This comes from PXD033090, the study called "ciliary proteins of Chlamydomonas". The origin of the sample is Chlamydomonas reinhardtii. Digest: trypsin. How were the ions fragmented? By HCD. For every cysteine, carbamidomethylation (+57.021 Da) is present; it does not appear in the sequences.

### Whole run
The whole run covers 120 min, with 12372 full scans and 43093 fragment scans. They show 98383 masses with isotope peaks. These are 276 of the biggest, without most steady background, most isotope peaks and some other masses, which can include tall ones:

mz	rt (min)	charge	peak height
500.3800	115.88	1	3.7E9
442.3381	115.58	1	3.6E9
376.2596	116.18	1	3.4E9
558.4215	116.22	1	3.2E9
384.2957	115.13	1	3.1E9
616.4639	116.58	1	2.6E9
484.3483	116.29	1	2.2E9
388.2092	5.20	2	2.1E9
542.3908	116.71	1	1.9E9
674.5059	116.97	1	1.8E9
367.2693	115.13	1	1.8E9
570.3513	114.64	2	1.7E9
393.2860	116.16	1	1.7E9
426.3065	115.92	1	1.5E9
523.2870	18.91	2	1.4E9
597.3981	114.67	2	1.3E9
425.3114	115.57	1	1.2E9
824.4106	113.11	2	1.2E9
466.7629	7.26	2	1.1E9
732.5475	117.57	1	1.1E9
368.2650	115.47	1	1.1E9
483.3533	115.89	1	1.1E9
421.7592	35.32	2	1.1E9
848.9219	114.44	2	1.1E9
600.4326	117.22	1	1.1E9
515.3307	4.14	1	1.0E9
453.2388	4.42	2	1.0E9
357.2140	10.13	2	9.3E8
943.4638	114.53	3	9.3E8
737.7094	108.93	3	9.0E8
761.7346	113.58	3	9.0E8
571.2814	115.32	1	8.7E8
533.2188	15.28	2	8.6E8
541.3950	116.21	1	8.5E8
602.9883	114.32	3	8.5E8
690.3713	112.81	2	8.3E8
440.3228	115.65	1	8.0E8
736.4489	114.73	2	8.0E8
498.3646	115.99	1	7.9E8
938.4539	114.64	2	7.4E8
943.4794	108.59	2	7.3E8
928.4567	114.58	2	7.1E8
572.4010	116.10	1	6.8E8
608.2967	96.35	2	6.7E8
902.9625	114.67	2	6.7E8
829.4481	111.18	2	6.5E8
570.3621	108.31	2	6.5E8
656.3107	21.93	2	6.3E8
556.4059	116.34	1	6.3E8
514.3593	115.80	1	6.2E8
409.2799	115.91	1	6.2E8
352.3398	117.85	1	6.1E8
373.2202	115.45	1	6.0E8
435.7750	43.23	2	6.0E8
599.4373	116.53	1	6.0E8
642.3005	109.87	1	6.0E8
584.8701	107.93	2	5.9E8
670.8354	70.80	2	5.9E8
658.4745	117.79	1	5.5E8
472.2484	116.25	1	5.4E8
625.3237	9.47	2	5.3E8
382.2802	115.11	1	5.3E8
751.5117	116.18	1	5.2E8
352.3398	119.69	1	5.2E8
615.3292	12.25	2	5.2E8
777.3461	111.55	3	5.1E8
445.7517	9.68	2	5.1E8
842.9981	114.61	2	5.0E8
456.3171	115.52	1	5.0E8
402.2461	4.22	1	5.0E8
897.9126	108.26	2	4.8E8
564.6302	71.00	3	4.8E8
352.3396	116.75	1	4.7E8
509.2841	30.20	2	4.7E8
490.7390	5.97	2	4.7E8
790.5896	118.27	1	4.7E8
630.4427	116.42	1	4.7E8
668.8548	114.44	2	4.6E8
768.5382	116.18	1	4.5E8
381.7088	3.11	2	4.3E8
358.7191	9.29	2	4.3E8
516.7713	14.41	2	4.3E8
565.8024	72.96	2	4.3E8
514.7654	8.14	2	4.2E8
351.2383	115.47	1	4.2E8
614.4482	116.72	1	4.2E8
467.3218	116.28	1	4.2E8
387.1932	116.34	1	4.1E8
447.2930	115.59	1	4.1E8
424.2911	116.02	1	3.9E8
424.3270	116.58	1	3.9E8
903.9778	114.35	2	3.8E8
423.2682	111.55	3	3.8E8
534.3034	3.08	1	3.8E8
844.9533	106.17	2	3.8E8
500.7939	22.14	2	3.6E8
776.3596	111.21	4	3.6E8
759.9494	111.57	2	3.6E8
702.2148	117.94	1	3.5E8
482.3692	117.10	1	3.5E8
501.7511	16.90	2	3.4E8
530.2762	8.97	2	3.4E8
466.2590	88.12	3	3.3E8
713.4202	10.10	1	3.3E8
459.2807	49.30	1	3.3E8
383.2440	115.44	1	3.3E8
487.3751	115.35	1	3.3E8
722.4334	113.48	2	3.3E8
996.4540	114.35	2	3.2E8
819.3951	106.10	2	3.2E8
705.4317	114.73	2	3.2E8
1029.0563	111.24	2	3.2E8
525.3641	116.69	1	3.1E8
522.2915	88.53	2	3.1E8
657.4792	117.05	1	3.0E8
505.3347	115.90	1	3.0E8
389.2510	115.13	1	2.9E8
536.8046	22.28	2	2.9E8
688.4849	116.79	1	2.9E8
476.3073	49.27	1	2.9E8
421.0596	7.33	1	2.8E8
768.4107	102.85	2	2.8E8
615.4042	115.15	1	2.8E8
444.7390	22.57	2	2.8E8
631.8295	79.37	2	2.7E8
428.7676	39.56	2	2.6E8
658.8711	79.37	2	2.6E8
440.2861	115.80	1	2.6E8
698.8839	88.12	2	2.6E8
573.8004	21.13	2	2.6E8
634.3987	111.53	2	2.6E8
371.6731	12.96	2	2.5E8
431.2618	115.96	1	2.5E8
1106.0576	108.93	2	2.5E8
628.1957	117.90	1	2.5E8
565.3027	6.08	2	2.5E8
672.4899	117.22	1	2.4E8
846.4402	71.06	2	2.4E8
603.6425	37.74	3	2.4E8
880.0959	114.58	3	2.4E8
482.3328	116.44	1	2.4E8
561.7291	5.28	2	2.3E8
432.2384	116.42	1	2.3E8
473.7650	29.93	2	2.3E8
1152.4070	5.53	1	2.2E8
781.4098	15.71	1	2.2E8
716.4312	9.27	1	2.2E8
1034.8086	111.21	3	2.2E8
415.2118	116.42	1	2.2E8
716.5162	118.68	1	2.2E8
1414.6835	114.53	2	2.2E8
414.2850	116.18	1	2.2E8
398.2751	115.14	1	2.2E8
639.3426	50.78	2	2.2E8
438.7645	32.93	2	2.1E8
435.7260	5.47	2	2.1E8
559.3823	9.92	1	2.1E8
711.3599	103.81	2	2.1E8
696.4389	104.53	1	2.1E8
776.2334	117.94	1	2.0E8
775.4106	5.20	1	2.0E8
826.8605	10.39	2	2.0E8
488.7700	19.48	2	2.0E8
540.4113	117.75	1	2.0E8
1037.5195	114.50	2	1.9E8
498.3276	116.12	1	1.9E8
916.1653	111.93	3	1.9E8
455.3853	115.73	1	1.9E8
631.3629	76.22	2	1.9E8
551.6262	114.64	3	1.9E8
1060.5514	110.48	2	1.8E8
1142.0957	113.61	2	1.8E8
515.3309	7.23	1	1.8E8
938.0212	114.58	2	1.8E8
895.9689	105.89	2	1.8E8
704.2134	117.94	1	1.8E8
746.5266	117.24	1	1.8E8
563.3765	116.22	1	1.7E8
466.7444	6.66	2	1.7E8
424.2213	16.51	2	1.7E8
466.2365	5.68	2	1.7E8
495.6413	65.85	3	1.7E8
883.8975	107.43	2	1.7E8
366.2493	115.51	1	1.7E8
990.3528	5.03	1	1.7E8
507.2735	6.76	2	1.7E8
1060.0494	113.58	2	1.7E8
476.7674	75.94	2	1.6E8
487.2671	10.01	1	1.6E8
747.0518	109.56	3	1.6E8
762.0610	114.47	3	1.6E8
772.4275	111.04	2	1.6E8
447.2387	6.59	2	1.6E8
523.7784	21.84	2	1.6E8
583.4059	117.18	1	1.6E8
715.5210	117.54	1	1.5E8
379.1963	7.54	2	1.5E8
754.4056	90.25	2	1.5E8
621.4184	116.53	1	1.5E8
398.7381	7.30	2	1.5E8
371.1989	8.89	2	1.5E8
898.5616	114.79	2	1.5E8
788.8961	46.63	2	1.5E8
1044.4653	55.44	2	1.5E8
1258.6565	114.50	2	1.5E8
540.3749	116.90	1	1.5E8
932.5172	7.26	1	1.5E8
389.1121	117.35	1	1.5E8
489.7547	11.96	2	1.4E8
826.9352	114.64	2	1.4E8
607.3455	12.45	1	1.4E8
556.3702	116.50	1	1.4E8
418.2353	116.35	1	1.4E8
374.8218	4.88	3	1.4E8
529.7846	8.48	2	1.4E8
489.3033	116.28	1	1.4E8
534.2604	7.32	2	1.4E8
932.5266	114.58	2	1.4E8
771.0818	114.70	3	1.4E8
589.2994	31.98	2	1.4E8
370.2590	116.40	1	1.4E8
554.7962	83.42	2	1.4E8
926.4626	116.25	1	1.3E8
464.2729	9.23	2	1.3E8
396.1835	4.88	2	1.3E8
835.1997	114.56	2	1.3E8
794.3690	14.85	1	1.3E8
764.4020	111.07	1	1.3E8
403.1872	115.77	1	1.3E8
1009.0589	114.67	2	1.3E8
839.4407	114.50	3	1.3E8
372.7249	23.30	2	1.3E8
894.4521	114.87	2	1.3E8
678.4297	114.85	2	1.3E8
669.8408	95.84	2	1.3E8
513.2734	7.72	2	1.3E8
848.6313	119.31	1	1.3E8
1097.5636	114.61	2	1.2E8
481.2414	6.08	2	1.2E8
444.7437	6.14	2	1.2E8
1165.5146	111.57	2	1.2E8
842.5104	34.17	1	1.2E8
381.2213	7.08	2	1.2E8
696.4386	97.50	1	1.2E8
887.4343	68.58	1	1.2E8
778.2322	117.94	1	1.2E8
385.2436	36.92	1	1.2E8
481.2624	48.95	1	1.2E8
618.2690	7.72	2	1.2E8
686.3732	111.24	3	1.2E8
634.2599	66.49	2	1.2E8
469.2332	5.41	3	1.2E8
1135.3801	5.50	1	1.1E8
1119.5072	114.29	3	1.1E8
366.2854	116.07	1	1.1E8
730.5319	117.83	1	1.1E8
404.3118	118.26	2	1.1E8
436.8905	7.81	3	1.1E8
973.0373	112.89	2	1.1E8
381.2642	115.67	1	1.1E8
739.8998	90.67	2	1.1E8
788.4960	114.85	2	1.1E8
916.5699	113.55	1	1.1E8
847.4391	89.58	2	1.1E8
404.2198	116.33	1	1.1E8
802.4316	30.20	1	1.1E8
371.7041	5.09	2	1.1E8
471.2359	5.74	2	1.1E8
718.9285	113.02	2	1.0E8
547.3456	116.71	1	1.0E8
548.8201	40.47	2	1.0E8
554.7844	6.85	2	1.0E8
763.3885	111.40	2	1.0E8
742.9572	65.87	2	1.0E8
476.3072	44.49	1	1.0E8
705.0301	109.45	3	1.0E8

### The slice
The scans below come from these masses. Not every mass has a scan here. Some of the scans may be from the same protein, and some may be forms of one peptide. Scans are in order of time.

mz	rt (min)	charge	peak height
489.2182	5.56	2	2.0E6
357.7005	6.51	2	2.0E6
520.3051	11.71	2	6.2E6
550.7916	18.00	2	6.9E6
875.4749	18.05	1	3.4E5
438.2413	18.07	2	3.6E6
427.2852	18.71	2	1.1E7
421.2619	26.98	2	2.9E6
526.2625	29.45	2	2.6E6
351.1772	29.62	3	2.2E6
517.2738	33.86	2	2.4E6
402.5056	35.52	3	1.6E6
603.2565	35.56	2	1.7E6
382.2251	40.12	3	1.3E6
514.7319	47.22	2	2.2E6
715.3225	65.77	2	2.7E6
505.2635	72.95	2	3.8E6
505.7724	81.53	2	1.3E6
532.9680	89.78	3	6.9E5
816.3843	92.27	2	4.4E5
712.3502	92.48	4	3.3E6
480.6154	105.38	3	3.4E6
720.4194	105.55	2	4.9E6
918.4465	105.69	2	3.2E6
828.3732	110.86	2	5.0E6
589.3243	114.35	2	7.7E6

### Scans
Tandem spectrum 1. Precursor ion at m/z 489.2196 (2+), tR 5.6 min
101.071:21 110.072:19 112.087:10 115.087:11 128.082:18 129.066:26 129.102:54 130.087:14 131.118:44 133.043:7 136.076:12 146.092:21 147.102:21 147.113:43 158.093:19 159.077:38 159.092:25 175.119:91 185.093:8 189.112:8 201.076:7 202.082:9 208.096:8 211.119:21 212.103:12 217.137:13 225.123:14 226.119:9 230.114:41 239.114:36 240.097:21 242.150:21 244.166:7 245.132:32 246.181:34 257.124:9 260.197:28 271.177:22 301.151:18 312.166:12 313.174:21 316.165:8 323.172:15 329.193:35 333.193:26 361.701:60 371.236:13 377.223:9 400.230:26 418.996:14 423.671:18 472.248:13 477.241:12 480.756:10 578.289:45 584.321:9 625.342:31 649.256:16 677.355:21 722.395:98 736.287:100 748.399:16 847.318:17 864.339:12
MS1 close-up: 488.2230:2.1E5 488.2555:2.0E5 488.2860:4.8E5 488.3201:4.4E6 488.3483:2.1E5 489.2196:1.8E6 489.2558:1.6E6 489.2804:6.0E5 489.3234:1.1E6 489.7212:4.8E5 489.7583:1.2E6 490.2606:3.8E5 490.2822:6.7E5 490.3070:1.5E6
Assignments: [(175.119, "y1 +R"), (329.193, "y3 +PG"), (736.287, "y6 +SCC"), (864.339, "y7 +Q"), (242.150, "b2 +IQ"), (158.093, "y1-NH3"), (312.166, "y3-NH3"), (847.318, "y7-NH3"), (423.671, "y7-H2O^2+"), (225.123, "b2-NH3"), (101.071, "immonium Q"), (112.087, "immonium R-NH3"), (133.043, "immonium C(cam)")]
Best match: IQSCCPGR (95%)
Protein: Uncharacterized protein (CHLRE_09g392282v5, A0A2K3DE97)

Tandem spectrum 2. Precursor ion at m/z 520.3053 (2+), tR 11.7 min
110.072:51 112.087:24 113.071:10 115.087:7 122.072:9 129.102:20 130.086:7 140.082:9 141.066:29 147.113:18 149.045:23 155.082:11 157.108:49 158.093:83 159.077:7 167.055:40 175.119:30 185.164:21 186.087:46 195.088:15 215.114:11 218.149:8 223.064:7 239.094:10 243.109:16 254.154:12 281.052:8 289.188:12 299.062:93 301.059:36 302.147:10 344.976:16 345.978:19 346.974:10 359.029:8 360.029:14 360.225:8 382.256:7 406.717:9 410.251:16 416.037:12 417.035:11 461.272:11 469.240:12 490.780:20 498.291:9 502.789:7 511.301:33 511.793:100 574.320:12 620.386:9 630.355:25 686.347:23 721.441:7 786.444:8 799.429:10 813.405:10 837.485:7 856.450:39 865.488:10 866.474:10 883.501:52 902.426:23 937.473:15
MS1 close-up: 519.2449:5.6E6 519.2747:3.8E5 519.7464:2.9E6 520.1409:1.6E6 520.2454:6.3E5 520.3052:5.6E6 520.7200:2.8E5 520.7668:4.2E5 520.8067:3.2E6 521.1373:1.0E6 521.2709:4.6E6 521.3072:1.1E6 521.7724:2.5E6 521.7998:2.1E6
Assignments: [(175.119, "y1 +R"), (630.355, "y6"), (786.444, "y8 +GV"), (883.501, "y9 +P"), (410.251, "b4"), (254.154, "b5^2+ +P"), (620.386, "b6 +L"), (721.441, "b7 +T"), (865.488, "b9 +SG"), (157.108, "y1-H2O"), (158.093, "y1-NH3"), (215.114, "y2-NH3"), (302.147, "y3-NH3"), (866.474, "y9-NH3"), (382.256, "a4"), (511.301, "parent-H2O^2+"), (511.793, "parent-NH3^2+"), (112.087, "immonium R-NH3")]
Best match: RPGVPLTSGR (99%)
Protein: Uncharacterized protein (CHLRE_09g392282v5, A0A2K3DE97)

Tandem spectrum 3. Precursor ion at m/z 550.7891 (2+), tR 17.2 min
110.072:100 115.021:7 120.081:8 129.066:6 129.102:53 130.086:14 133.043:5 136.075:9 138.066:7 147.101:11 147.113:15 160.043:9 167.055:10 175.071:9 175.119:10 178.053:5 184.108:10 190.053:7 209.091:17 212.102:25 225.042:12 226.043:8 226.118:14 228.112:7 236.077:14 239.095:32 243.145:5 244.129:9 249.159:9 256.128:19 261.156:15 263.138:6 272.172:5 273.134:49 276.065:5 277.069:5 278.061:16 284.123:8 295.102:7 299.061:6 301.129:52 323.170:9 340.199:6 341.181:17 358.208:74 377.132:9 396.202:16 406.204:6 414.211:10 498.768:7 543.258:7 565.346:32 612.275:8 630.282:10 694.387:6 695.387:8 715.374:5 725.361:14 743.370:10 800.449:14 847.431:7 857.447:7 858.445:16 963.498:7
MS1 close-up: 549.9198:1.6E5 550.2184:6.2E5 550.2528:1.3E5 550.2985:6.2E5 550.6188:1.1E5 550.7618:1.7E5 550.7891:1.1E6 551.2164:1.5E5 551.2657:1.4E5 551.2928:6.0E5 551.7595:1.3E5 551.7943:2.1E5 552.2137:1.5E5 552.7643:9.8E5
Assignments: [(147.113, "y1 +K"), (261.156, "y2 +N"), (358.208, "y3 +P"), (800.449, "y7"), (301.129, "b2 +HY"), (414.211, "b3 +I"), (543.258, "b4 +E"), (630.282, "b5 +S"), (743.370, "b6 +L"), (129.102, "y1-H2O"), (130.086, "y1-NH3"), (244.129, "y2-NH3"), (340.199, "y3-H2O"), (341.181, "y3-NH3"), (396.202, "b3-H2O"), (612.275, "b5-H2O"), (725.361, "b6-H2O"), (273.134, "a2"), (715.374, "a6"), (184.108, "internal PN-CO"), (212.102, "internal PN"), (110.072, "immonium H"), (136.075, "immonium Y")]
Best match: HYIESLPNK (99%)
Protein: Uncharacterized protein (CHLRE_09g392282v5, A0A2K3DE97)
Probable co-eluting peptide: NKYEPPVPR, charge 2, m/z 550.30; its peaks: y1 175.119, b2 243.145, y2 272.172, b3 406.204, y5 565.346, y6 694.387, y7 857.447

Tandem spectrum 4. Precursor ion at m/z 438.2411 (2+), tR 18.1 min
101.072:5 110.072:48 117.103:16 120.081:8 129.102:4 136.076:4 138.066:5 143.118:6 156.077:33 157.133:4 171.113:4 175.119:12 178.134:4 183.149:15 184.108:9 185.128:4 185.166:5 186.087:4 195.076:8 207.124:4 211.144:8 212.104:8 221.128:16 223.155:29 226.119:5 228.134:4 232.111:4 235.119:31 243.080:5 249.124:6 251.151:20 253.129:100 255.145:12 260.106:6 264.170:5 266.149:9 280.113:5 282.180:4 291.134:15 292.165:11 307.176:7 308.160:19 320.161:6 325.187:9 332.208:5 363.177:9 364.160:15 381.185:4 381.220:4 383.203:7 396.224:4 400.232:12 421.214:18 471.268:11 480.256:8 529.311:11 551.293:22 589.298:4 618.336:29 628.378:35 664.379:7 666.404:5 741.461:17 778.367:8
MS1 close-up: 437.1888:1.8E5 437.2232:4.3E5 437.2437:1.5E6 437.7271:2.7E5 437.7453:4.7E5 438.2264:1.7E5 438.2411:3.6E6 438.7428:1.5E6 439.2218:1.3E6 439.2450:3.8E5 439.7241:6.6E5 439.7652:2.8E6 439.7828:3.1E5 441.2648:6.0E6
Assignments: [(156.077, "y1 +H"), (253.129, "y2 +P"), (381.185, "y3 +Q"), (480.256, "y4 +V"), (551.293, "y5 +A"), (664.379, "y6 +L"), (381.220, "y7^2+ +P"), (212.104, "b2 +NP"), (325.187, "b3 +L"), (396.224, "b4 +A"), (138.066, "y1-H2O"), (235.119, "y2-H2O"), (363.177, "y3-H2O"), (364.160, "y3-NH3"), (195.076, "b2-NH3"), (307.176, "b3-H2O"), (308.160, "b3-NH3"), (184.108, "a2"), (282.180, "internal PLA"), (101.072, "immonium Q"), (110.072, "immonium H")]
Best match: NPLAVQPH (99%)
Protein: Uncharacterized protein (CHLRE_09g392282v5, A0A2K3DE97)

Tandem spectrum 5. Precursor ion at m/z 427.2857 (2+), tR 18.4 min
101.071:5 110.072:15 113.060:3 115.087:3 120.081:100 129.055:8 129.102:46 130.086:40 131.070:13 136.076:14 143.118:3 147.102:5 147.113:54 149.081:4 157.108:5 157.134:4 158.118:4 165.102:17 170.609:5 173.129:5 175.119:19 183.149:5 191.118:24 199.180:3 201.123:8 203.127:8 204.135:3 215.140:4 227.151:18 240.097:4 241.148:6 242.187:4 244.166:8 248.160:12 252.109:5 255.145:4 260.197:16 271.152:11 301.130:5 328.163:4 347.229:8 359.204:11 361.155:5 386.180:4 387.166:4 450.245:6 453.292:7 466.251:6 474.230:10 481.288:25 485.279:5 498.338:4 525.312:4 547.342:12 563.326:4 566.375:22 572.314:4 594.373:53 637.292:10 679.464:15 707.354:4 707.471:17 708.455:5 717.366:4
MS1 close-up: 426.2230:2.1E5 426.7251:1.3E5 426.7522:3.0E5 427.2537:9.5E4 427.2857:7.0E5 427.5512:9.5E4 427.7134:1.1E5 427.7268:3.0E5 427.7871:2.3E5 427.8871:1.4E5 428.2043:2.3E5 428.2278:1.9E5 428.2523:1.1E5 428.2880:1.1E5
Assignments: [(147.113, "y1 +K"), (260.197, "y2 +L"), (271.152, "b2 +RN"), (481.288, "b4 +PL"), (241.148, "b4^2+"), (594.373, "b5 +L"), (129.102, "y1-H2O"), (130.086, "y1-NH3"), (242.187, "y2-H2O"), (453.292, "a4"), (566.375, "a5")]
Best match: RNPLLLK (85%) or other (15%)
Protein: Uncharacterized protein (CHLRE_09g392282v5, A0A2K3DE97)

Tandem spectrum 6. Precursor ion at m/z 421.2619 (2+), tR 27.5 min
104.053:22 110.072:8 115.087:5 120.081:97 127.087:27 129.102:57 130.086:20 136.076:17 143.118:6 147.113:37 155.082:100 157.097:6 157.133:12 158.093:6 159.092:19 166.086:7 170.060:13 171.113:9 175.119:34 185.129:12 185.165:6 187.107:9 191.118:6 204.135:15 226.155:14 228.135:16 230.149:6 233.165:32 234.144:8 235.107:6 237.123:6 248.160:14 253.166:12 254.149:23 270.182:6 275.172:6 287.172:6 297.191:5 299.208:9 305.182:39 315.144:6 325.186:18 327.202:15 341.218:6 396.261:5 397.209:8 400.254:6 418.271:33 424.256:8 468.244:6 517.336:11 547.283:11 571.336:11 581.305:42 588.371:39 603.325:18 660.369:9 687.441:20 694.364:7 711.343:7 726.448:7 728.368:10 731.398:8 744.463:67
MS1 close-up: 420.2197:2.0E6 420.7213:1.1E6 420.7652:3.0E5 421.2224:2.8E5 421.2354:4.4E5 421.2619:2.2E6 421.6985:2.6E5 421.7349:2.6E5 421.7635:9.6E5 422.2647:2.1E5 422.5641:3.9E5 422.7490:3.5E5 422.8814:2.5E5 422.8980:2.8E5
Assignments: [(147.113, "y1 +K"), (248.160, "y2 +T"), (305.182, "y3 +G"), (517.336, "y5 +VL"), (588.371, "y6 +A"), (687.441, "y7 +V"), (744.463, "y8 +G"), (155.082, "b2 +PG"), (254.149, "b3 +V"), (325.186, "b4 +A"), (424.256, "b5 +V"), (129.102, "y1-H2O"), (130.086, "y1-NH3"), (230.149, "y2-H2O"), (287.172, "y3-H2O"), (400.254, "y4-H2O"), (726.448, "y8-H2O"), (127.087, "a2"), (226.155, "a3"), (297.191, "a4"), (396.261, "a5"), (143.118, "internal VA-CO"), (157.097, "internal GV"), (171.113, "internal VA"), (228.135, "internal GVA"), (270.182, "internal VAV"), (327.202, "internal GVAV"), (341.218, "internal AVLG")]
Best match: PGVAVLGTK (99%)
Protein: Uncharacterized protein (CHLRE_09g392282v5, A0A2K3DE97)

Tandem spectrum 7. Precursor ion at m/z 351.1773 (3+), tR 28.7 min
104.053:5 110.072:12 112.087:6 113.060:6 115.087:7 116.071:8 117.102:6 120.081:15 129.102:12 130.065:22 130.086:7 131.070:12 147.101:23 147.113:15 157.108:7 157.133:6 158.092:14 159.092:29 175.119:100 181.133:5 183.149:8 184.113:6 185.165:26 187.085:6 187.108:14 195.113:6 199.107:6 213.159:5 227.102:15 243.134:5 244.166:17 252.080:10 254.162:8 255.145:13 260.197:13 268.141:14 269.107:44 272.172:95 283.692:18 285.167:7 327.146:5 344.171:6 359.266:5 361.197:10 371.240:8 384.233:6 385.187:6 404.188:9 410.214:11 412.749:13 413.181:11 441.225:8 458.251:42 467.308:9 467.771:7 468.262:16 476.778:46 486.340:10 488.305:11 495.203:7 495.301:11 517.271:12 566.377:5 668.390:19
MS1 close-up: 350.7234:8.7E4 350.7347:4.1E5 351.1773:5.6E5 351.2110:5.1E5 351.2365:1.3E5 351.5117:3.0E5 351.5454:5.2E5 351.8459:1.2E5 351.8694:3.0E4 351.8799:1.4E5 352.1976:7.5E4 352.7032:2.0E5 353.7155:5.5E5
Assignments: [(175.119, "y1 +R"), (272.172, "y2 +P"), (371.240, "y3 +V"), (269.107, "b2 +MH"), (495.203, "b4 +PE"), (157.108, "y1-H2O"), (158.092, "y1-NH3"), (254.162, "y2-H2O"), (255.145, "y2-NH3"), (413.181, "internal PEW"), (104.053, "immonium M"), (110.072, "immonium H"), (112.087, "immonium R-NH3"), (159.092, "immonium W")]
Best match: MHPEWVPR (99%)
Protein: Uncharacterized protein (CHLRE_09g392282v5, A0A2K3DE97)

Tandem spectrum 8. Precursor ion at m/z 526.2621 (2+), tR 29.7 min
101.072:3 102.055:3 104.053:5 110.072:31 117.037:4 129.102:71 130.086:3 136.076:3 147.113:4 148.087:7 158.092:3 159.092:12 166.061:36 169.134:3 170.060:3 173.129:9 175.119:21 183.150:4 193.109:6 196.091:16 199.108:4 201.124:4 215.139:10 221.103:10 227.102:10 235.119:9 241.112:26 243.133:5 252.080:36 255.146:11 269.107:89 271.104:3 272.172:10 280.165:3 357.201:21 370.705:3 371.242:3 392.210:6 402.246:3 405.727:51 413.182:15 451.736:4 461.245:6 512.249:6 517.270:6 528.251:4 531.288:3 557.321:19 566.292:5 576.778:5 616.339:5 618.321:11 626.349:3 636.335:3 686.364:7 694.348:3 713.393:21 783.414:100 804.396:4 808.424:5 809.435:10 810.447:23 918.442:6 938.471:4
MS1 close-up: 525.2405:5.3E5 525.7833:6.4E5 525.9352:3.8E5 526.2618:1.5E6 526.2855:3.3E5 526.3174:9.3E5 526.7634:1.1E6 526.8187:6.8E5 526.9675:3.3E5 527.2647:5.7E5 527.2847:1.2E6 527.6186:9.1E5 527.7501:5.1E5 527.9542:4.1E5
Same neutral mass as scan 7, at another charge. Recurring here: that scan's b2, y1, y2 and y3.
Assignments: [(175.119, "y1 +R"), (272.172, "y2 +P"), (371.242, "y3 +V"), (557.321, "y4 +W"), (686.364, "y5 +E"), (783.414, "y6 +P"), (392.210, "y6^2+"), (269.107, "b2 +MH"), (158.092, "y1-NH3"), (255.146, "y2-NH3"), (451.736, "y7-H2O^2+"), (241.112, "a2"), (199.108, "internal PE-CO"), (227.102, "internal PE"), (235.119, "internal HP"), (413.182, "internal PEW"), (512.249, "internal PEWV"), (102.055, "immonium E"), (104.053, "immonium M"), (110.072, "immonium H"), (159.092, "immonium W")]
Best match: MHPEWVPR (99%)
Protein: Uncharacterized protein (CHLRE_09g392282v5, A0A2K3DE97)

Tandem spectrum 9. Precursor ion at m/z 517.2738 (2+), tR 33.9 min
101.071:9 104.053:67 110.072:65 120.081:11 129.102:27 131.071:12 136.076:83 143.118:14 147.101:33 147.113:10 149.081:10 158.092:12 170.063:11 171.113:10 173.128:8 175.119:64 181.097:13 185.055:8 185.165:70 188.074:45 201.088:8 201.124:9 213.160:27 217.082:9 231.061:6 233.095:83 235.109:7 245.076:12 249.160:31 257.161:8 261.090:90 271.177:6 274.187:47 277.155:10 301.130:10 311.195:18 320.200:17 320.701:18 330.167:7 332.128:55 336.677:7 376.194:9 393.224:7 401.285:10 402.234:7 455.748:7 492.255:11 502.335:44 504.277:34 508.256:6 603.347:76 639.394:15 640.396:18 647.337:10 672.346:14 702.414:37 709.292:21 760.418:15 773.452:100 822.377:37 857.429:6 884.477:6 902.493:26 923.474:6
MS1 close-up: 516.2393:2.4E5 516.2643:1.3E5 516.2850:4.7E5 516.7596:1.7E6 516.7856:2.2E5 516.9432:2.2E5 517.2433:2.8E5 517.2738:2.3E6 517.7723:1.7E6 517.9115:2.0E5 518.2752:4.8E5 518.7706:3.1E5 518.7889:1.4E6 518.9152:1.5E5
Assignments: [(175.119, "y1 +R"), (274.187, "y2 +V"), (504.277, "y4 +TE"), (603.347, "y5 +V"), (702.414, "y6 +V"), (773.452, "y7 +A"), (902.493, "y8 +E"), (261.090, "b2 +ME"), (332.128, "b3 +A"), (158.092, "y1-NH3"), (257.161, "y2-NH3"), (884.477, "y8-H2O"), (233.095, "a2"), (143.118, "internal AV-CO"), (171.113, "internal AV"), (173.128, "internal VT-CO"), (201.088, "internal EA"), (201.124, "internal VT"), (330.167, "internal VTE"), (104.053, "immonium M")]
Best match: MEAVVTEVR (99%)
Protein: Uncharacterized protein (CHLRE_09g392282v5, A0A2K3DE97)

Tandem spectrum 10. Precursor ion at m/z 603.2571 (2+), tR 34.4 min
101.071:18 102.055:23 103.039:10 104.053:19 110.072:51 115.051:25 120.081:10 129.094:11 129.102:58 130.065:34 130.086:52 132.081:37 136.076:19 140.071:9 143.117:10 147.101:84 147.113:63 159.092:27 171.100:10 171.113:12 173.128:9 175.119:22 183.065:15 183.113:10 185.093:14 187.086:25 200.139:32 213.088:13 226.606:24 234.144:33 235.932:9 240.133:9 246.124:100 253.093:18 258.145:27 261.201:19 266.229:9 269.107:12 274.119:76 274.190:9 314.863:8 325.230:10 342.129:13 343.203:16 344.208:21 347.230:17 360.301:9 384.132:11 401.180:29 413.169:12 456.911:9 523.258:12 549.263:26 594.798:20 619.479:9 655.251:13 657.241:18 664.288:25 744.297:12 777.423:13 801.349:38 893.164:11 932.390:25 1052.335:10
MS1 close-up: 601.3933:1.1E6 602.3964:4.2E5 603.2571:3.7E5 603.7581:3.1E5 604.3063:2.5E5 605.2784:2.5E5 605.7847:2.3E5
Assignments: [(147.113, "y1 +K"), (549.263, "y4 +SWE"), (664.288, "y5 +D"), (801.349, "y6 +H"), (401.180, "y6^2+"), (932.390, "y7 +M"), (274.119, "b2 +SW"), (657.241, "b5 +MHD"), (129.102, "y1-H2O"), (130.086, "y1-NH3"), (258.145, "y2-H2O"), (246.124, "a2"), (384.132, "internal MHD"), (102.055, "immonium E"), (104.053, "immonium M"), (110.072, "immonium H"), (159.092, "immonium W")]
Best match: SWMHDSWEK (99%)
Protein: Uncharacterized protein (CHLRE_09g392282v5, A0A2K3DE97)

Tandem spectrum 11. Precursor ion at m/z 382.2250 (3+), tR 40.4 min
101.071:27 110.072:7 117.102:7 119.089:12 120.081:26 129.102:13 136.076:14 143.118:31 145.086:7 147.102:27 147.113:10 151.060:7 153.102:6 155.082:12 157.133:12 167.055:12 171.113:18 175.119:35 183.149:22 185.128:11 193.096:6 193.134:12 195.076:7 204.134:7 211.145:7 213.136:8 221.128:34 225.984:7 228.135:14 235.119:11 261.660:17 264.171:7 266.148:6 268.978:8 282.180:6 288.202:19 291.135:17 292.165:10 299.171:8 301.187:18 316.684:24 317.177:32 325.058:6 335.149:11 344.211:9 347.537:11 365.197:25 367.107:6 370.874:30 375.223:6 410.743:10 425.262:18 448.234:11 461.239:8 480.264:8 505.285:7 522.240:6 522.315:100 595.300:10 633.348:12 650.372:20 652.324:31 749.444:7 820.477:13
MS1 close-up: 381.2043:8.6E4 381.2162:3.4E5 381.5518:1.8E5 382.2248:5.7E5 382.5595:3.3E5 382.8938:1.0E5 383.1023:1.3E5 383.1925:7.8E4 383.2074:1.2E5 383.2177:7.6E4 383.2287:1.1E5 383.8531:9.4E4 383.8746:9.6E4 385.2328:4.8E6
Compared with scan 4, the neutral mass is about 269.19 Da heavier. Shifted by that mass: scan 4's y1 to 425.262 (y3 here), y2 to 522.315 (y4 here), y3 to 650.372 (y5 here), y4 to 749.444 (y6 here), y5 to 820.477 (y7 here).
Assignments: [(175.119, "y1 +R"), (288.202, "y2 +L"), (425.262, "y3 +H"), (213.136, "y3^2+"), (522.315, "y4 +P"), (261.660, "y4^2+"), (650.372, "y5 +Q"), (749.444, "y6 +V"), (375.223, "y6^2+"), (820.477, "y7 +A"), (410.743, "y7^2+"), (344.211, "y9^3+ +PL"), (505.285, "y4-NH3"), (633.348, "y5-NH3"), (317.177, "y5-NH3^2+"), (195.076, "b2-NH3"), (282.180, "internal PLA"), (299.171, "internal AVQ"), (101.071, "immonium Q"), (110.072, "immonium H")]
Best match: NPLAVQPHLR (99%)
Protein: Uncharacterized protein (CHLRE_09g392282v5, A0A2K3DE97)

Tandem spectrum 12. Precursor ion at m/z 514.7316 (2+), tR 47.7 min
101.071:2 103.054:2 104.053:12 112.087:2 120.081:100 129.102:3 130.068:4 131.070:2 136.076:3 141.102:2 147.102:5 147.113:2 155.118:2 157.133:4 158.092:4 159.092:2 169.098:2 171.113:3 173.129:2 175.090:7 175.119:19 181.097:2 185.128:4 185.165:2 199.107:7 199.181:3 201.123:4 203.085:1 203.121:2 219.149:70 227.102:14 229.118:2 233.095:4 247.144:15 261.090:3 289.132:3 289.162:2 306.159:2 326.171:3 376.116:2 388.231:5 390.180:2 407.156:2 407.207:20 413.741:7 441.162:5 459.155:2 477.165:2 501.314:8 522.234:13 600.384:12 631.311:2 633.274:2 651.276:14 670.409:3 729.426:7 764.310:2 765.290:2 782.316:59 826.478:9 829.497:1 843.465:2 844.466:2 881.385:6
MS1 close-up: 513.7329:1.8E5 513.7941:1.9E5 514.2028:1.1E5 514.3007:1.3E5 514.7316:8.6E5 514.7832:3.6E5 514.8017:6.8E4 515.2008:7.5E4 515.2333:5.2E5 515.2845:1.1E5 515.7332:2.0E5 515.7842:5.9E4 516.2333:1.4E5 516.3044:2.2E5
Assignments: [(175.119, "y1 +R"), (306.159, "y2 +M"), (407.207, "y3 +T"), (522.234, "y4 +D"), (651.276, "y5 +E"), (782.316, "y6 +M"), (881.385, "y7 +V"), (247.144, "b2 +FV"), (158.092, "y1-NH3"), (289.132, "y2-NH3"), (390.180, "y3-NH3"), (764.310, "y6-H2O"), (765.290, "y6-NH3"), (219.149, "a2"), (233.095, "internal TM"), (261.090, "internal ME"), (376.116, "internal MED"), (477.165, "internal MEDT"), (104.053, "immonium M"), (112.087, "immonium R-NH3"), (120.081, "immonium F")]
Best match: FVMEDTMR (99%)
Protein: Uncharacterized protein (CHLRE_09g392282v5, A0A2K3DE97)

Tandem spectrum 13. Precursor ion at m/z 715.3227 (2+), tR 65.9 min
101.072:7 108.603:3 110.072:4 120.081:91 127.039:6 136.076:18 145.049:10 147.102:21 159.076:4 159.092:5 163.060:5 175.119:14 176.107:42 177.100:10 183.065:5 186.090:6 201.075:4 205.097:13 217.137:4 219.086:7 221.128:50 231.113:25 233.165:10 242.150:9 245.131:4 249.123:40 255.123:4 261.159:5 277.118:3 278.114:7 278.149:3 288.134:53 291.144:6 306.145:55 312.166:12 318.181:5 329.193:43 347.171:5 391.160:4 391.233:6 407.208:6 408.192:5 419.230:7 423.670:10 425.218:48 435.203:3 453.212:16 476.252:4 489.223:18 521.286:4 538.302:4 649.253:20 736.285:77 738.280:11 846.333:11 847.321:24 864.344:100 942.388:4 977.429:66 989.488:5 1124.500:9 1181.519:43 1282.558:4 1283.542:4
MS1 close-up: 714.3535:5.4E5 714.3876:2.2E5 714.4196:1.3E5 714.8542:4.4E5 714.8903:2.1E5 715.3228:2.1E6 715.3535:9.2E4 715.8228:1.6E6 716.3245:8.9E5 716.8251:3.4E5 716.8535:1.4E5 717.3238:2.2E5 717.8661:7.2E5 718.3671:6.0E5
Against scan 1, the neutral mass is about 452.21 Da heavier. Shared peaks include that scan's y1, y3, y6 and y7.
Assignments: [(175.119, "y1 +R"), (329.193, "y3 +PG"), (489.223, "y4 +C"), (649.253, "y5 +C"), (736.285, "y6 +S"), (864.344, "y7 +Q"), (977.429, "y8 +I"), (1124.500, "y9 +F"), (1181.519, "y10 +G"), (1282.558, "y11 +T"), (249.123, "b2 +FT"), (306.145, "b3 +G"), (453.212, "b4 +F"), (312.166, "y3-NH3"), (846.333, "y7-H2O"), (847.321, "y7-NH3"), (423.670, "y7-H2O^2+"), (231.113, "b2-H2O"), (288.134, "b3-H2O"), (435.203, "b4-H2O"), (221.128, "a2"), (278.149, "a3"), (425.218, "a4"), (159.076, "internal TG"), (177.100, "internal GF-CO"), (205.097, "internal GF"), (233.165, "internal FI-CO"), (242.150, "internal IQ"), (261.159, "internal FI"), (318.181, "internal GFI"), (419.230, "internal TGFI"), (476.252, "internal FIQS"), (101.072, "immonium Q"), (120.081, "immonium F")]
Best match: FTGFIQSCCPGR (99%)
Protein: Uncharacterized protein (CHLRE_09g392282v5, A0A2K3DE97)

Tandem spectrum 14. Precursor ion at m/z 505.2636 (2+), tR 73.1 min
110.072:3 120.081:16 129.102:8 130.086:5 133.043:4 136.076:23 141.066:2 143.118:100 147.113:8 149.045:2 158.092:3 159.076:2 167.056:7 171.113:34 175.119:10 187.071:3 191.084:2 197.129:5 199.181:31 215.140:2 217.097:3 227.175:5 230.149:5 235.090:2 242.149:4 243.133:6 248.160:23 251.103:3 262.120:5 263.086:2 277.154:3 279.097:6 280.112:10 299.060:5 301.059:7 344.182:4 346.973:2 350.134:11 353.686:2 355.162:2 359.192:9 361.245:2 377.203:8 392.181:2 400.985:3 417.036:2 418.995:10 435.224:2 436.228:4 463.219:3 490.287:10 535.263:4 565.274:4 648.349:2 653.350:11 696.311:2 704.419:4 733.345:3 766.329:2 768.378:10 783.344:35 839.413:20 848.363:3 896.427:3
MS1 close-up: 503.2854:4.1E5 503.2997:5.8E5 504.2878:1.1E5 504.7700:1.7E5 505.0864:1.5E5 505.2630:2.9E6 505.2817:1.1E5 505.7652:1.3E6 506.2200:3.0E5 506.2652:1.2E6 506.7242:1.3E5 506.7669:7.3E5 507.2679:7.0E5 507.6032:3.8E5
Assignments: [(147.113, "y1 +K"), (248.160, "y2 +T"), (377.203, "y3 +E"), (490.287, "y4 +L"), (653.350, "y5 +Y"), (768.378, "y6 +D"), (839.413, "y7 +A"), (171.113, "b2 +GL"), (242.149, "b3 +A"), (129.102, "y1-H2O"), (130.086, "y1-NH3"), (230.149, "y2-H2O"), (359.192, "y3-H2O"), (143.118, "a2"), (159.076, "internal AD-CO"), (187.071, "internal AD"), (215.140, "internal LE-CO"), (243.133, "internal LE"), (251.103, "internal DY-CO"), (277.154, "internal YL"), (279.097, "internal DY"), (344.182, "internal LET"), (350.134, "internal ADY"), (392.181, "internal DYL"), (463.219, "internal LADY"), (136.076, "immonium Y")]
Best match: GLADYLETK (99%)
Protein: Uncharacterized protein (CHLRE_09g392282v5, A0A2K3DE97)

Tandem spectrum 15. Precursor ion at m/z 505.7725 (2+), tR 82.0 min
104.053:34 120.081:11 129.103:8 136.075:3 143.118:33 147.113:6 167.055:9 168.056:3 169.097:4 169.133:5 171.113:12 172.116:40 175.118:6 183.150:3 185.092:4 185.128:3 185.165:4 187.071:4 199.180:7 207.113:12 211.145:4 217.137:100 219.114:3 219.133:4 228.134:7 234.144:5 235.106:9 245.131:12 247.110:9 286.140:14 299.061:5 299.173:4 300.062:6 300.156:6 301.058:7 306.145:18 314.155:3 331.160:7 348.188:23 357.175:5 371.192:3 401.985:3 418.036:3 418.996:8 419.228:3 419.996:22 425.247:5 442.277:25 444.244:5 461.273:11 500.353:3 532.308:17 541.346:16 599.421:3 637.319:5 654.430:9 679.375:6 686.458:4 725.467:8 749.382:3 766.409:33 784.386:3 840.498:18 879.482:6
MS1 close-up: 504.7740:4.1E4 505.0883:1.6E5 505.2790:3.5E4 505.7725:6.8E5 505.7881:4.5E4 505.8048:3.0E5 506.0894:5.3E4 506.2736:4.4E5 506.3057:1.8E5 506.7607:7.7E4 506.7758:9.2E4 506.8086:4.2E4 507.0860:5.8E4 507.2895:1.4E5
Assignments: [(147.113, "y1 +K"), (234.144, "y2 +S"), (348.188, "y3 +N"), (461.273, "y4 +L"), (532.308, "y5 +A"), (679.375, "y6 +F"), (766.409, "y7 +S"), (879.482, "y8 +L"), (245.131, "b2 +ML"), (129.103, "y1-H2O"), (331.160, "y3-NH3"), (444.244, "y4-NH3"), (749.382, "y7-NH3"), (314.155, "b3-H2O"), (217.137, "a2"), (185.128, "internal AL"), (207.113, "internal SF-CO"), (219.114, "internal FA"), (228.134, "internal LN"), (235.106, "internal SF"), (299.173, "internal ALN"), (306.145, "internal SFA"), (419.228, "internal LSFA"), (104.053, "immonium M"), (120.081, "immonium F")]
Best match: MLSFALNSK (99%)
Protein: Uncharacterized protein (CHLRE_09g392282v5, A0A2K3DE97)

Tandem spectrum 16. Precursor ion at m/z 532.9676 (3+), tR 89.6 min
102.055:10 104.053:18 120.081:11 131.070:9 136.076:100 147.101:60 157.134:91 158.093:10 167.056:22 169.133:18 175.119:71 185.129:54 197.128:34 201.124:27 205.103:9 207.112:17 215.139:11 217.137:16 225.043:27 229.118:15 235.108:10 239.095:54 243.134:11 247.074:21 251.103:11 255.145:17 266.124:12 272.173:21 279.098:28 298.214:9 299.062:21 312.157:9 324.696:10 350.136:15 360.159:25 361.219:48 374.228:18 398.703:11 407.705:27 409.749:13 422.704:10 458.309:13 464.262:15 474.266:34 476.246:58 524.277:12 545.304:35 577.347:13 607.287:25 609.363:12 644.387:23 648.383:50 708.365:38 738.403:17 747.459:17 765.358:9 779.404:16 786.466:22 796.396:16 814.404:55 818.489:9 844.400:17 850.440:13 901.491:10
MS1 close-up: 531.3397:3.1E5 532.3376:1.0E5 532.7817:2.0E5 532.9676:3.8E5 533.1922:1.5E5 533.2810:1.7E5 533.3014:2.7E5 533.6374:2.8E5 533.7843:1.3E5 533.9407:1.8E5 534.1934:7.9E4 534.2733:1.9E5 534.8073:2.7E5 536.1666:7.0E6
Assignments: [(175.119, "y1 +R"), (272.173, "y2 +P"), (474.266, "y4 +TT"), (545.304, "y5 +A"), (708.365, "y6 +Y"), (779.404, "y7 +A"), (850.440, "y8 +A"), (266.124, "b2 +HQ"), (464.262, "b4 +VV"), (577.347, "b5 +L"), (648.383, "b6 +A"), (324.696, "b6^2+"), (747.459, "b7 +V"), (374.228, "b7^2+"), (818.489, "b8 +A"), (409.749, "b8^2+"), (158.093, "y1-NH3"), (255.145, "y2-NH3"), (136.076, "immonium Y")]
Best match: HQVVLAVAAYATTPR (99%)
Protein: Uncharacterized protein (CHLRE_09g392282v5, A0A2K3DE97)

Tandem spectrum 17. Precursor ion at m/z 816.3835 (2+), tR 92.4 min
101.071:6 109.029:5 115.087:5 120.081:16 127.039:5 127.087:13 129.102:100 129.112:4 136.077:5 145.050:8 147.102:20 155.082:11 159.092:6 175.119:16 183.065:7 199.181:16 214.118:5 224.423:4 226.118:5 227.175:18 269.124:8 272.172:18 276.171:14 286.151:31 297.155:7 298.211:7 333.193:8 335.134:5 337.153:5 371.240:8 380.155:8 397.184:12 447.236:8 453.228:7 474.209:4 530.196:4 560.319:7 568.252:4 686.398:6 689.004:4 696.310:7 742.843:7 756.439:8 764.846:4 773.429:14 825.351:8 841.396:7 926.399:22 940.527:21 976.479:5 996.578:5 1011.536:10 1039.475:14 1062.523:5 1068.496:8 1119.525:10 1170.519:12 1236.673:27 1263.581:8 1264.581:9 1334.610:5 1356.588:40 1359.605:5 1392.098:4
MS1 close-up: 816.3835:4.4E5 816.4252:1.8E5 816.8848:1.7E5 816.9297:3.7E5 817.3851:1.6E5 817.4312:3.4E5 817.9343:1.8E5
Assignments: [(175.119, "y1 +R"), (453.228, "y3 +MF"), (568.252, "y4 +D"), (696.310, "y5 +Q"), (825.351, "y6 +E"), (926.399, "y7 +T"), (1039.475, "y8 +I"), (1170.519, "y9 +M"), (1356.588, "y11 +GE"), (742.843, "y12^2+ +K"), (276.171, "b2 +FK"), (333.193, "b3 +G"), (101.071, "immonium Q"), (120.081, "immonium F"), (129.112, "immonium R")]
Best match: FKGEMITEQDMFR (99%)
Protein: Uncharacterized protein (CHLRE_09g392282v5, A0A2K3DE97)

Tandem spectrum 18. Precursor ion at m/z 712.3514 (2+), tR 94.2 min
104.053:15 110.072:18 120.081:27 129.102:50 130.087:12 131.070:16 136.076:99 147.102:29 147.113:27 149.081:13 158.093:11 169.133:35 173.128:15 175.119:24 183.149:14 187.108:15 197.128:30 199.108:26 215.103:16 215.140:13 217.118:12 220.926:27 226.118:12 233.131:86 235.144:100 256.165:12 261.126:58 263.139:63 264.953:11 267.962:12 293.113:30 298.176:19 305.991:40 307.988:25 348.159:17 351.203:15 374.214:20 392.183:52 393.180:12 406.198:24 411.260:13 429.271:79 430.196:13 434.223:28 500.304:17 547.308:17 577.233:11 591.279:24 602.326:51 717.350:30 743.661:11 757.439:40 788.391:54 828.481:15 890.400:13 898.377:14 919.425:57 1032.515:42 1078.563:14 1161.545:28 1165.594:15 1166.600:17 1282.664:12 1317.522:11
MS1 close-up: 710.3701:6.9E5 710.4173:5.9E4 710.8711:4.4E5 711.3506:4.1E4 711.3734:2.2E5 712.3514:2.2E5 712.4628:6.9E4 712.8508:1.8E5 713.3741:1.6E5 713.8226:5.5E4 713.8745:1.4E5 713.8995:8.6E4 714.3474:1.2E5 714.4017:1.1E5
Assignments: [(175.119, "y1 +R"), (374.214, "y3 +AQ"), (602.326, "y5 +VE"), (717.350, "y6 +D"), (788.391, "y7 +A"), (919.425, "y8 +M"), (1032.515, "y9 +L"), (1161.545, "y10 +E"), (263.139, "b2 +VY"), (392.183, "b3 +E"), (158.093, "y1-NH3"), (235.144, "a2"), (406.198, "internal YEL"), (104.053, "immonium M"), (136.076, "immonium Y")]
Best match: VYELMADVEAQR (99%)
Protein: Uncharacterized protein (CHLRE_09g392282v5, A0A2K3DE97)

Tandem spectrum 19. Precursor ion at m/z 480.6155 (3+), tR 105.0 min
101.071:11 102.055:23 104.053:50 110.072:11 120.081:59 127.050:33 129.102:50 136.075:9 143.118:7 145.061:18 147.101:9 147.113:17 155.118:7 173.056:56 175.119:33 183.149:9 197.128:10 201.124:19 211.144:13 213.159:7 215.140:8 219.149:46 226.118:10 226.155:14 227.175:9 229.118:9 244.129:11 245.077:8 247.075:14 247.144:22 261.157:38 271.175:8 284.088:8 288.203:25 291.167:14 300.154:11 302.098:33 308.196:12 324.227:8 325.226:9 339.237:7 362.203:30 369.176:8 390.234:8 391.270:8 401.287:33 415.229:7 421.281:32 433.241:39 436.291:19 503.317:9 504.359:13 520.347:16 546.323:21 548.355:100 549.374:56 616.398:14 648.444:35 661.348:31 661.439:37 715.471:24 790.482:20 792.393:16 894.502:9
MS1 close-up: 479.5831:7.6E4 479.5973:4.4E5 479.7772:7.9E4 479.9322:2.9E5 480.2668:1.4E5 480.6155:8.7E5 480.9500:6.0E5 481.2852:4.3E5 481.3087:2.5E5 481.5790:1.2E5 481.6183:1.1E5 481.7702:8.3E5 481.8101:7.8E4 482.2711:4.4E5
Assignments: [(147.113, "y1 +K"), (261.157, "y2 +N"), (362.203, "y3 +T"), (433.241, "y4 +A"), (546.323, "y5 +L"), (661.348, "y6 +D"), (792.393, "y7 +M"), (226.155, "b2 +KP"), (436.291, "b4 +PL"), (549.374, "b5 +L"), (648.444, "b6 +V"), (894.502, "b8 +MD"), (129.102, "y1-H2O"), (244.129, "y2-NH3"), (415.229, "y4-H2O"), (300.154, "internal DLA"), (308.196, "internal PPL"), (324.227, "internal PLL"), (421.281, "internal PPLL"), (520.347, "internal PPLLV"), (104.053, "immonium M")]
Best match: KPPLLVMDLATNK (99%)
Protein: Uncharacterized protein (CHLRE_09g392282v5, A0A2K3DE97)

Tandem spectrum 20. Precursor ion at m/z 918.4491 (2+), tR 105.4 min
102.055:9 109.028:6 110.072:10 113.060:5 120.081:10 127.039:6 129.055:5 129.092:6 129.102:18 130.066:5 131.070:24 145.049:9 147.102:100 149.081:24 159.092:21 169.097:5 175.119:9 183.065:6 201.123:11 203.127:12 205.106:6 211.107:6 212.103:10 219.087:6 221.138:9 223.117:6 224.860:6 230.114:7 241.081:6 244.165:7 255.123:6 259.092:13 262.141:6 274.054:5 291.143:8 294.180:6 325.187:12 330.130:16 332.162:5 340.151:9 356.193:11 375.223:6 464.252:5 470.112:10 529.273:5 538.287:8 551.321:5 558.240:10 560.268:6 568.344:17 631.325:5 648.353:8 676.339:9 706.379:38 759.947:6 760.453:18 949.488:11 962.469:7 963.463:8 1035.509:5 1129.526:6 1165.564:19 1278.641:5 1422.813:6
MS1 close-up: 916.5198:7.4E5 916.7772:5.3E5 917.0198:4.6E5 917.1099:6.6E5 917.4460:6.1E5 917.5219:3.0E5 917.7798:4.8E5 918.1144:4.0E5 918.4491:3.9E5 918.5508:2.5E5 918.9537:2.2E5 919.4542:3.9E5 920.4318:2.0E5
Assignments: [(262.141, "y2 +DK"), (375.223, "y3 +L"), (538.287, "y4 +Y"), (706.379, "y6 +PA"), (949.488, "y9 +GSV"), (1165.564, "y11 +SE"), (1278.641, "y12 +I"), (558.240, "b5"), (129.102, "y1-H2O"), (631.325, "y12-NH3^2+"), (211.107, "b2-H2O"), (340.151, "b3-H2O"), (102.055, "a1"), (201.123, "a2"), (330.130, "internal EEA"), (332.162, "internal PAY"), (560.268, "internal PAYLD")]
Best match: EVEEAISEGSVPAYLDK (90%)
Protein: Uncharacterized protein (CHLRE_09g392282v5, A0A2K3DE97)

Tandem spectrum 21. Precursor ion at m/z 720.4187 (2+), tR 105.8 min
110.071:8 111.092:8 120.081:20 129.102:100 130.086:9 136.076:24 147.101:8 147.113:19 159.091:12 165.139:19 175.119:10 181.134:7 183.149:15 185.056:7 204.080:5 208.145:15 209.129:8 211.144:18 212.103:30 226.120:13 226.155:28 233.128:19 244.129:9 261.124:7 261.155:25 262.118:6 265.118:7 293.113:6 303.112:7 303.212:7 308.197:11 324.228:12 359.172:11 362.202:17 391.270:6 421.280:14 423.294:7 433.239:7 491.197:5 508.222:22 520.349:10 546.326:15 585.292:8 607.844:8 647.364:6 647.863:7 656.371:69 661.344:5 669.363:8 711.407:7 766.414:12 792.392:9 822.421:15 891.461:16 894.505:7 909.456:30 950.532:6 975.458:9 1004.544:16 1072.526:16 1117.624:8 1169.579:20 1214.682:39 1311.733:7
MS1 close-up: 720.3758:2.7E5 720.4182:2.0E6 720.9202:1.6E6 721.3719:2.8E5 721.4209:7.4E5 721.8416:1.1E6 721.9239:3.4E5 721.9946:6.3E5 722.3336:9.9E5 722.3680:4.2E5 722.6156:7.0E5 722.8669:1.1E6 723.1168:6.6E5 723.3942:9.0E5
Same neutral mass as scan 19, in a different charge state. The peaks in common include that scan's b8, y1, y2, y3, y4, y5, y6 and y7.
Assignments: [(147.113, "y1 +K"), (261.155, "y2 +N"), (362.202, "y3 +T"), (433.239, "y4 +A"), (546.326, "y5 +L"), (661.344, "y6 +D"), (792.392, "y7 +M"), (891.461, "y8 +V"), (1004.544, "y9 +L"), (1117.624, "y10 +L"), (1214.682, "y11 +P"), (607.844, "y11^2+"), (1311.733, "y12 +P"), (656.371, "y12^2+"), (226.155, "b2 +KP"), (894.505, "b8"), (647.364, "b12^2+"), (129.102, "y1-H2O"), (130.086, "y1-NH3"), (244.129, "y2-NH3"), (647.863, "y12-NH3^2+"), (208.145, "b2-H2O"), (209.129, "b2-NH3"), (711.407, "parent-H2O^2+"), (308.197, "internal PPL"), (324.228, "internal PLL"), (421.280, "internal PPLL"), (423.294, "internal PLLV"), (520.349, "internal PPLLV"), (669.363, "internal PLLVMD")]
Best match: KPPLLVMDLATNK (99%)
Protein: Uncharacterized protein (CHLRE_09g392282v5, A0A2K3DE97)

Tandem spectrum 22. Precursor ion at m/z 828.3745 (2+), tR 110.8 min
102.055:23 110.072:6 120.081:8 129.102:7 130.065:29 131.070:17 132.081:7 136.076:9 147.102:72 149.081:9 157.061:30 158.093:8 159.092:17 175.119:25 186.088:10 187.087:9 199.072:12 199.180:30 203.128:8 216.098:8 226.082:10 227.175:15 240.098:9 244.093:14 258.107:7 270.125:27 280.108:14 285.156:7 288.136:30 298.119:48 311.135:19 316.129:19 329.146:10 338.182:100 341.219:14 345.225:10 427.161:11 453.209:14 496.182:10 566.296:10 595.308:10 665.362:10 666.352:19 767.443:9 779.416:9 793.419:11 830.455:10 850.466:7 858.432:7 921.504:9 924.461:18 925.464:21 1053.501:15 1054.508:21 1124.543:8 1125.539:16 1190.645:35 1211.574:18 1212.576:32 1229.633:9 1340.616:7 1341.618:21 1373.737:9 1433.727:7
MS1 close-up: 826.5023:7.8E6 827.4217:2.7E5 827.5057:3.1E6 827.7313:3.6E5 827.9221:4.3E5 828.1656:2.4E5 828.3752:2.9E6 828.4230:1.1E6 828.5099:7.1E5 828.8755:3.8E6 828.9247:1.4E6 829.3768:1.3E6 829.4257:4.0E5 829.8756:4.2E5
Assignments: [(175.119, "y1 +R"), (338.182, "y2 +Y"), (453.209, "y3 +D"), (566.296, "y4 +L"), (665.362, "y5 +V"), (793.419, "y6 +Q"), (924.461, "y7 +M"), (1053.501, "y8 +E"), (1124.543, "y9 +A"), (1211.574, "y10 +S"), (1340.616, "y11 +E"), (316.129, "b2 +EW"), (158.093, "y1-NH3"), (298.119, "b2-H2O"), (427.161, "b3-H2O"), (102.055, "a1"), (288.136, "a2"), (341.219, "internal QVL"), (136.076, "immonium Y"), (159.092, "immonium W"), (925.464, "y7 iso1")]
Best match: EWESAEMQVLDYR (99%)
Protein: Uncharacterized protein (CHLRE_09g392282v5, A0A2K3DE97)

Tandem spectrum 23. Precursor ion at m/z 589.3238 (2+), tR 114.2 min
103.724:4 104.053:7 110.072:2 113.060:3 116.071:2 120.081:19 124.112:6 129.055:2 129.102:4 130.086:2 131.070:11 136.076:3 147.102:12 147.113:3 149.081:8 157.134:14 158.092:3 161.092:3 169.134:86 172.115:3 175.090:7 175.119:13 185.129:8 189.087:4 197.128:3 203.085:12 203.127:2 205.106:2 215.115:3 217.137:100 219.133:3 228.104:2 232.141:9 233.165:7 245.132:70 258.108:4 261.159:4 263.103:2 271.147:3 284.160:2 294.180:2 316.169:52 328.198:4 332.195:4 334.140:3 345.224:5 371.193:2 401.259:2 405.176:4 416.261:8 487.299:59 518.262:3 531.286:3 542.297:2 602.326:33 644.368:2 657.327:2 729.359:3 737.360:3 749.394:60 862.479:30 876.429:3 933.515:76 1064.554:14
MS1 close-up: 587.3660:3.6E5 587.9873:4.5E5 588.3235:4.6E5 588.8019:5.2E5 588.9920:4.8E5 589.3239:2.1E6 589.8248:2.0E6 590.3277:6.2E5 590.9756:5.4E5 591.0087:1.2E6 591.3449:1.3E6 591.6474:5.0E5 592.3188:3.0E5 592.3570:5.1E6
Assignments: [(175.119, "y1 +R"), (232.141, "y2 +G"), (345.224, "y3 +I"), (416.261, "y4 +A"), (487.299, "y5 +A"), (602.326, "y6 +D"), (749.394, "y7 +F"), (862.479, "y8 +L"), (933.515, "y9 +A"), (1064.554, "y10 +M"), (245.132, "b2 +IM"), (316.169, "b3 +A"), (158.092, "y1-NH3"), (215.115, "y2-NH3"), (328.198, "y3-NH3"), (217.137, "a2"), (157.134, "internal AL-CO"), (175.090, "internal MA-CO"), (185.129, "internal AL"), (203.085, "internal MA"), (233.165, "internal LF-CO"), (258.108, "internal DAA"), (261.159, "internal LF"), (263.103, "internal FD"), (332.195, "internal ALF"), (334.140, "internal FDA"), (371.193, "internal DAAI"), (405.176, "internal FDAA"), (104.053, "immonium M"), (120.081, "immonium F")]
Best match: IMALFDAAIGR (99%)
Protein: Uncharacterized protein (CHLRE_09g392282v5, A0A2K3DE97)

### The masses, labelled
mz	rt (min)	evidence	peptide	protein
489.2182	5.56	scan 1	IQSCCPGR	Uncharacterized protein (A0A2K3DE97)
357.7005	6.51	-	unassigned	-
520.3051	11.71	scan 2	RPGVPLTSGR	Uncharacterized protein (A0A2K3DE97)
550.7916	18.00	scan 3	HYIESLPNK	Uncharacterized protein (A0A2K3DE97)
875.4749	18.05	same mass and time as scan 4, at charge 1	NPLAVQPH	Uncharacterized protein (A0A2K3DE97)
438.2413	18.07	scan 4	NPLAVQPH	Uncharacterized protein (A0A2K3DE97)
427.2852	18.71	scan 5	RNPLLLK	Uncharacterized protein (A0A2K3DE97)
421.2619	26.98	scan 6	PGVAVLGTK	Uncharacterized protein (A0A2K3DE97)
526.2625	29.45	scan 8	MHPEWVPR	Uncharacterized protein (A0A2K3DE97)
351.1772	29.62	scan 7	MHPEWVPR	Uncharacterized protein (A0A2K3DE97)
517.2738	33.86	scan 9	MEAVVTEVR	Uncharacterized protein (A0A2K3DE97)
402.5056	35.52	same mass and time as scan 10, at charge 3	SWMHDSWEK	Uncharacterized protein (A0A2K3DE97)
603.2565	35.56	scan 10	SWMHDSWEK	Uncharacterized protein (A0A2K3DE97)
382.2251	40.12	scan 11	NPLAVQPHLR	Uncharacterized protein (A0A2K3DE97)
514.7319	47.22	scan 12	FVMEDTMR	Uncharacterized protein (A0A2K3DE97)
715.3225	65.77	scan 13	FTGFIQSCCPGR	Uncharacterized protein (A0A2K3DE97)
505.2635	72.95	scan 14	GLADYLETK	Uncharacterized protein (A0A2K3DE97)
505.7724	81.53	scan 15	MLSFALNSK	Uncharacterized protein (A0A2K3DE97)
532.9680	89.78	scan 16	HQVVLAVAAYATTPR	Uncharacterized protein (A0A2K3DE97)
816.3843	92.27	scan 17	FKGEMITEQDMFR	Uncharacterized protein (A0A2K3DE97)
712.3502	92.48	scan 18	VYELMADVEAQR	Uncharacterized protein (A0A2K3DE97)
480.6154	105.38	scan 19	KPPLLVMDLATNK	Uncharacterized protein (A0A2K3DE97)
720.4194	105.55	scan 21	KPPLLVMDLATNK	Uncharacterized protein (A0A2K3DE97)
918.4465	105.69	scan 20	EVEEAISEGSVPAYLDK	Uncharacterized protein (A0A2K3DE97)
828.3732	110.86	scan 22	EWESAEMQVLDYR	Uncharacterized protein (A0A2K3DE97)
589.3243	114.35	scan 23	IMALFDAAIGR	Uncharacterized protein (A0A2K3DE97)

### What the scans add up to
- Scans 1, 2, 3, 4, 5, 6, 7, 8, 9, 10, 11, 12, 13, 14, 15, 16, 17, 18, 19, 20, 21, 22 and 23: 21 peptides of Uncharacterized protein (CHLRE_09g392282v5, A0A2K3DE97). These scans cover residues 2-10, 134-151, 267-275, 497-504, 514-525, 553-565, 583-593, 771-791, 840-852, 874-882, 941-949, 1073-1085, 1188-1194, 1218-1226, 1250-1259, 1316-1330 and 1353-1369 of its 4165 residues.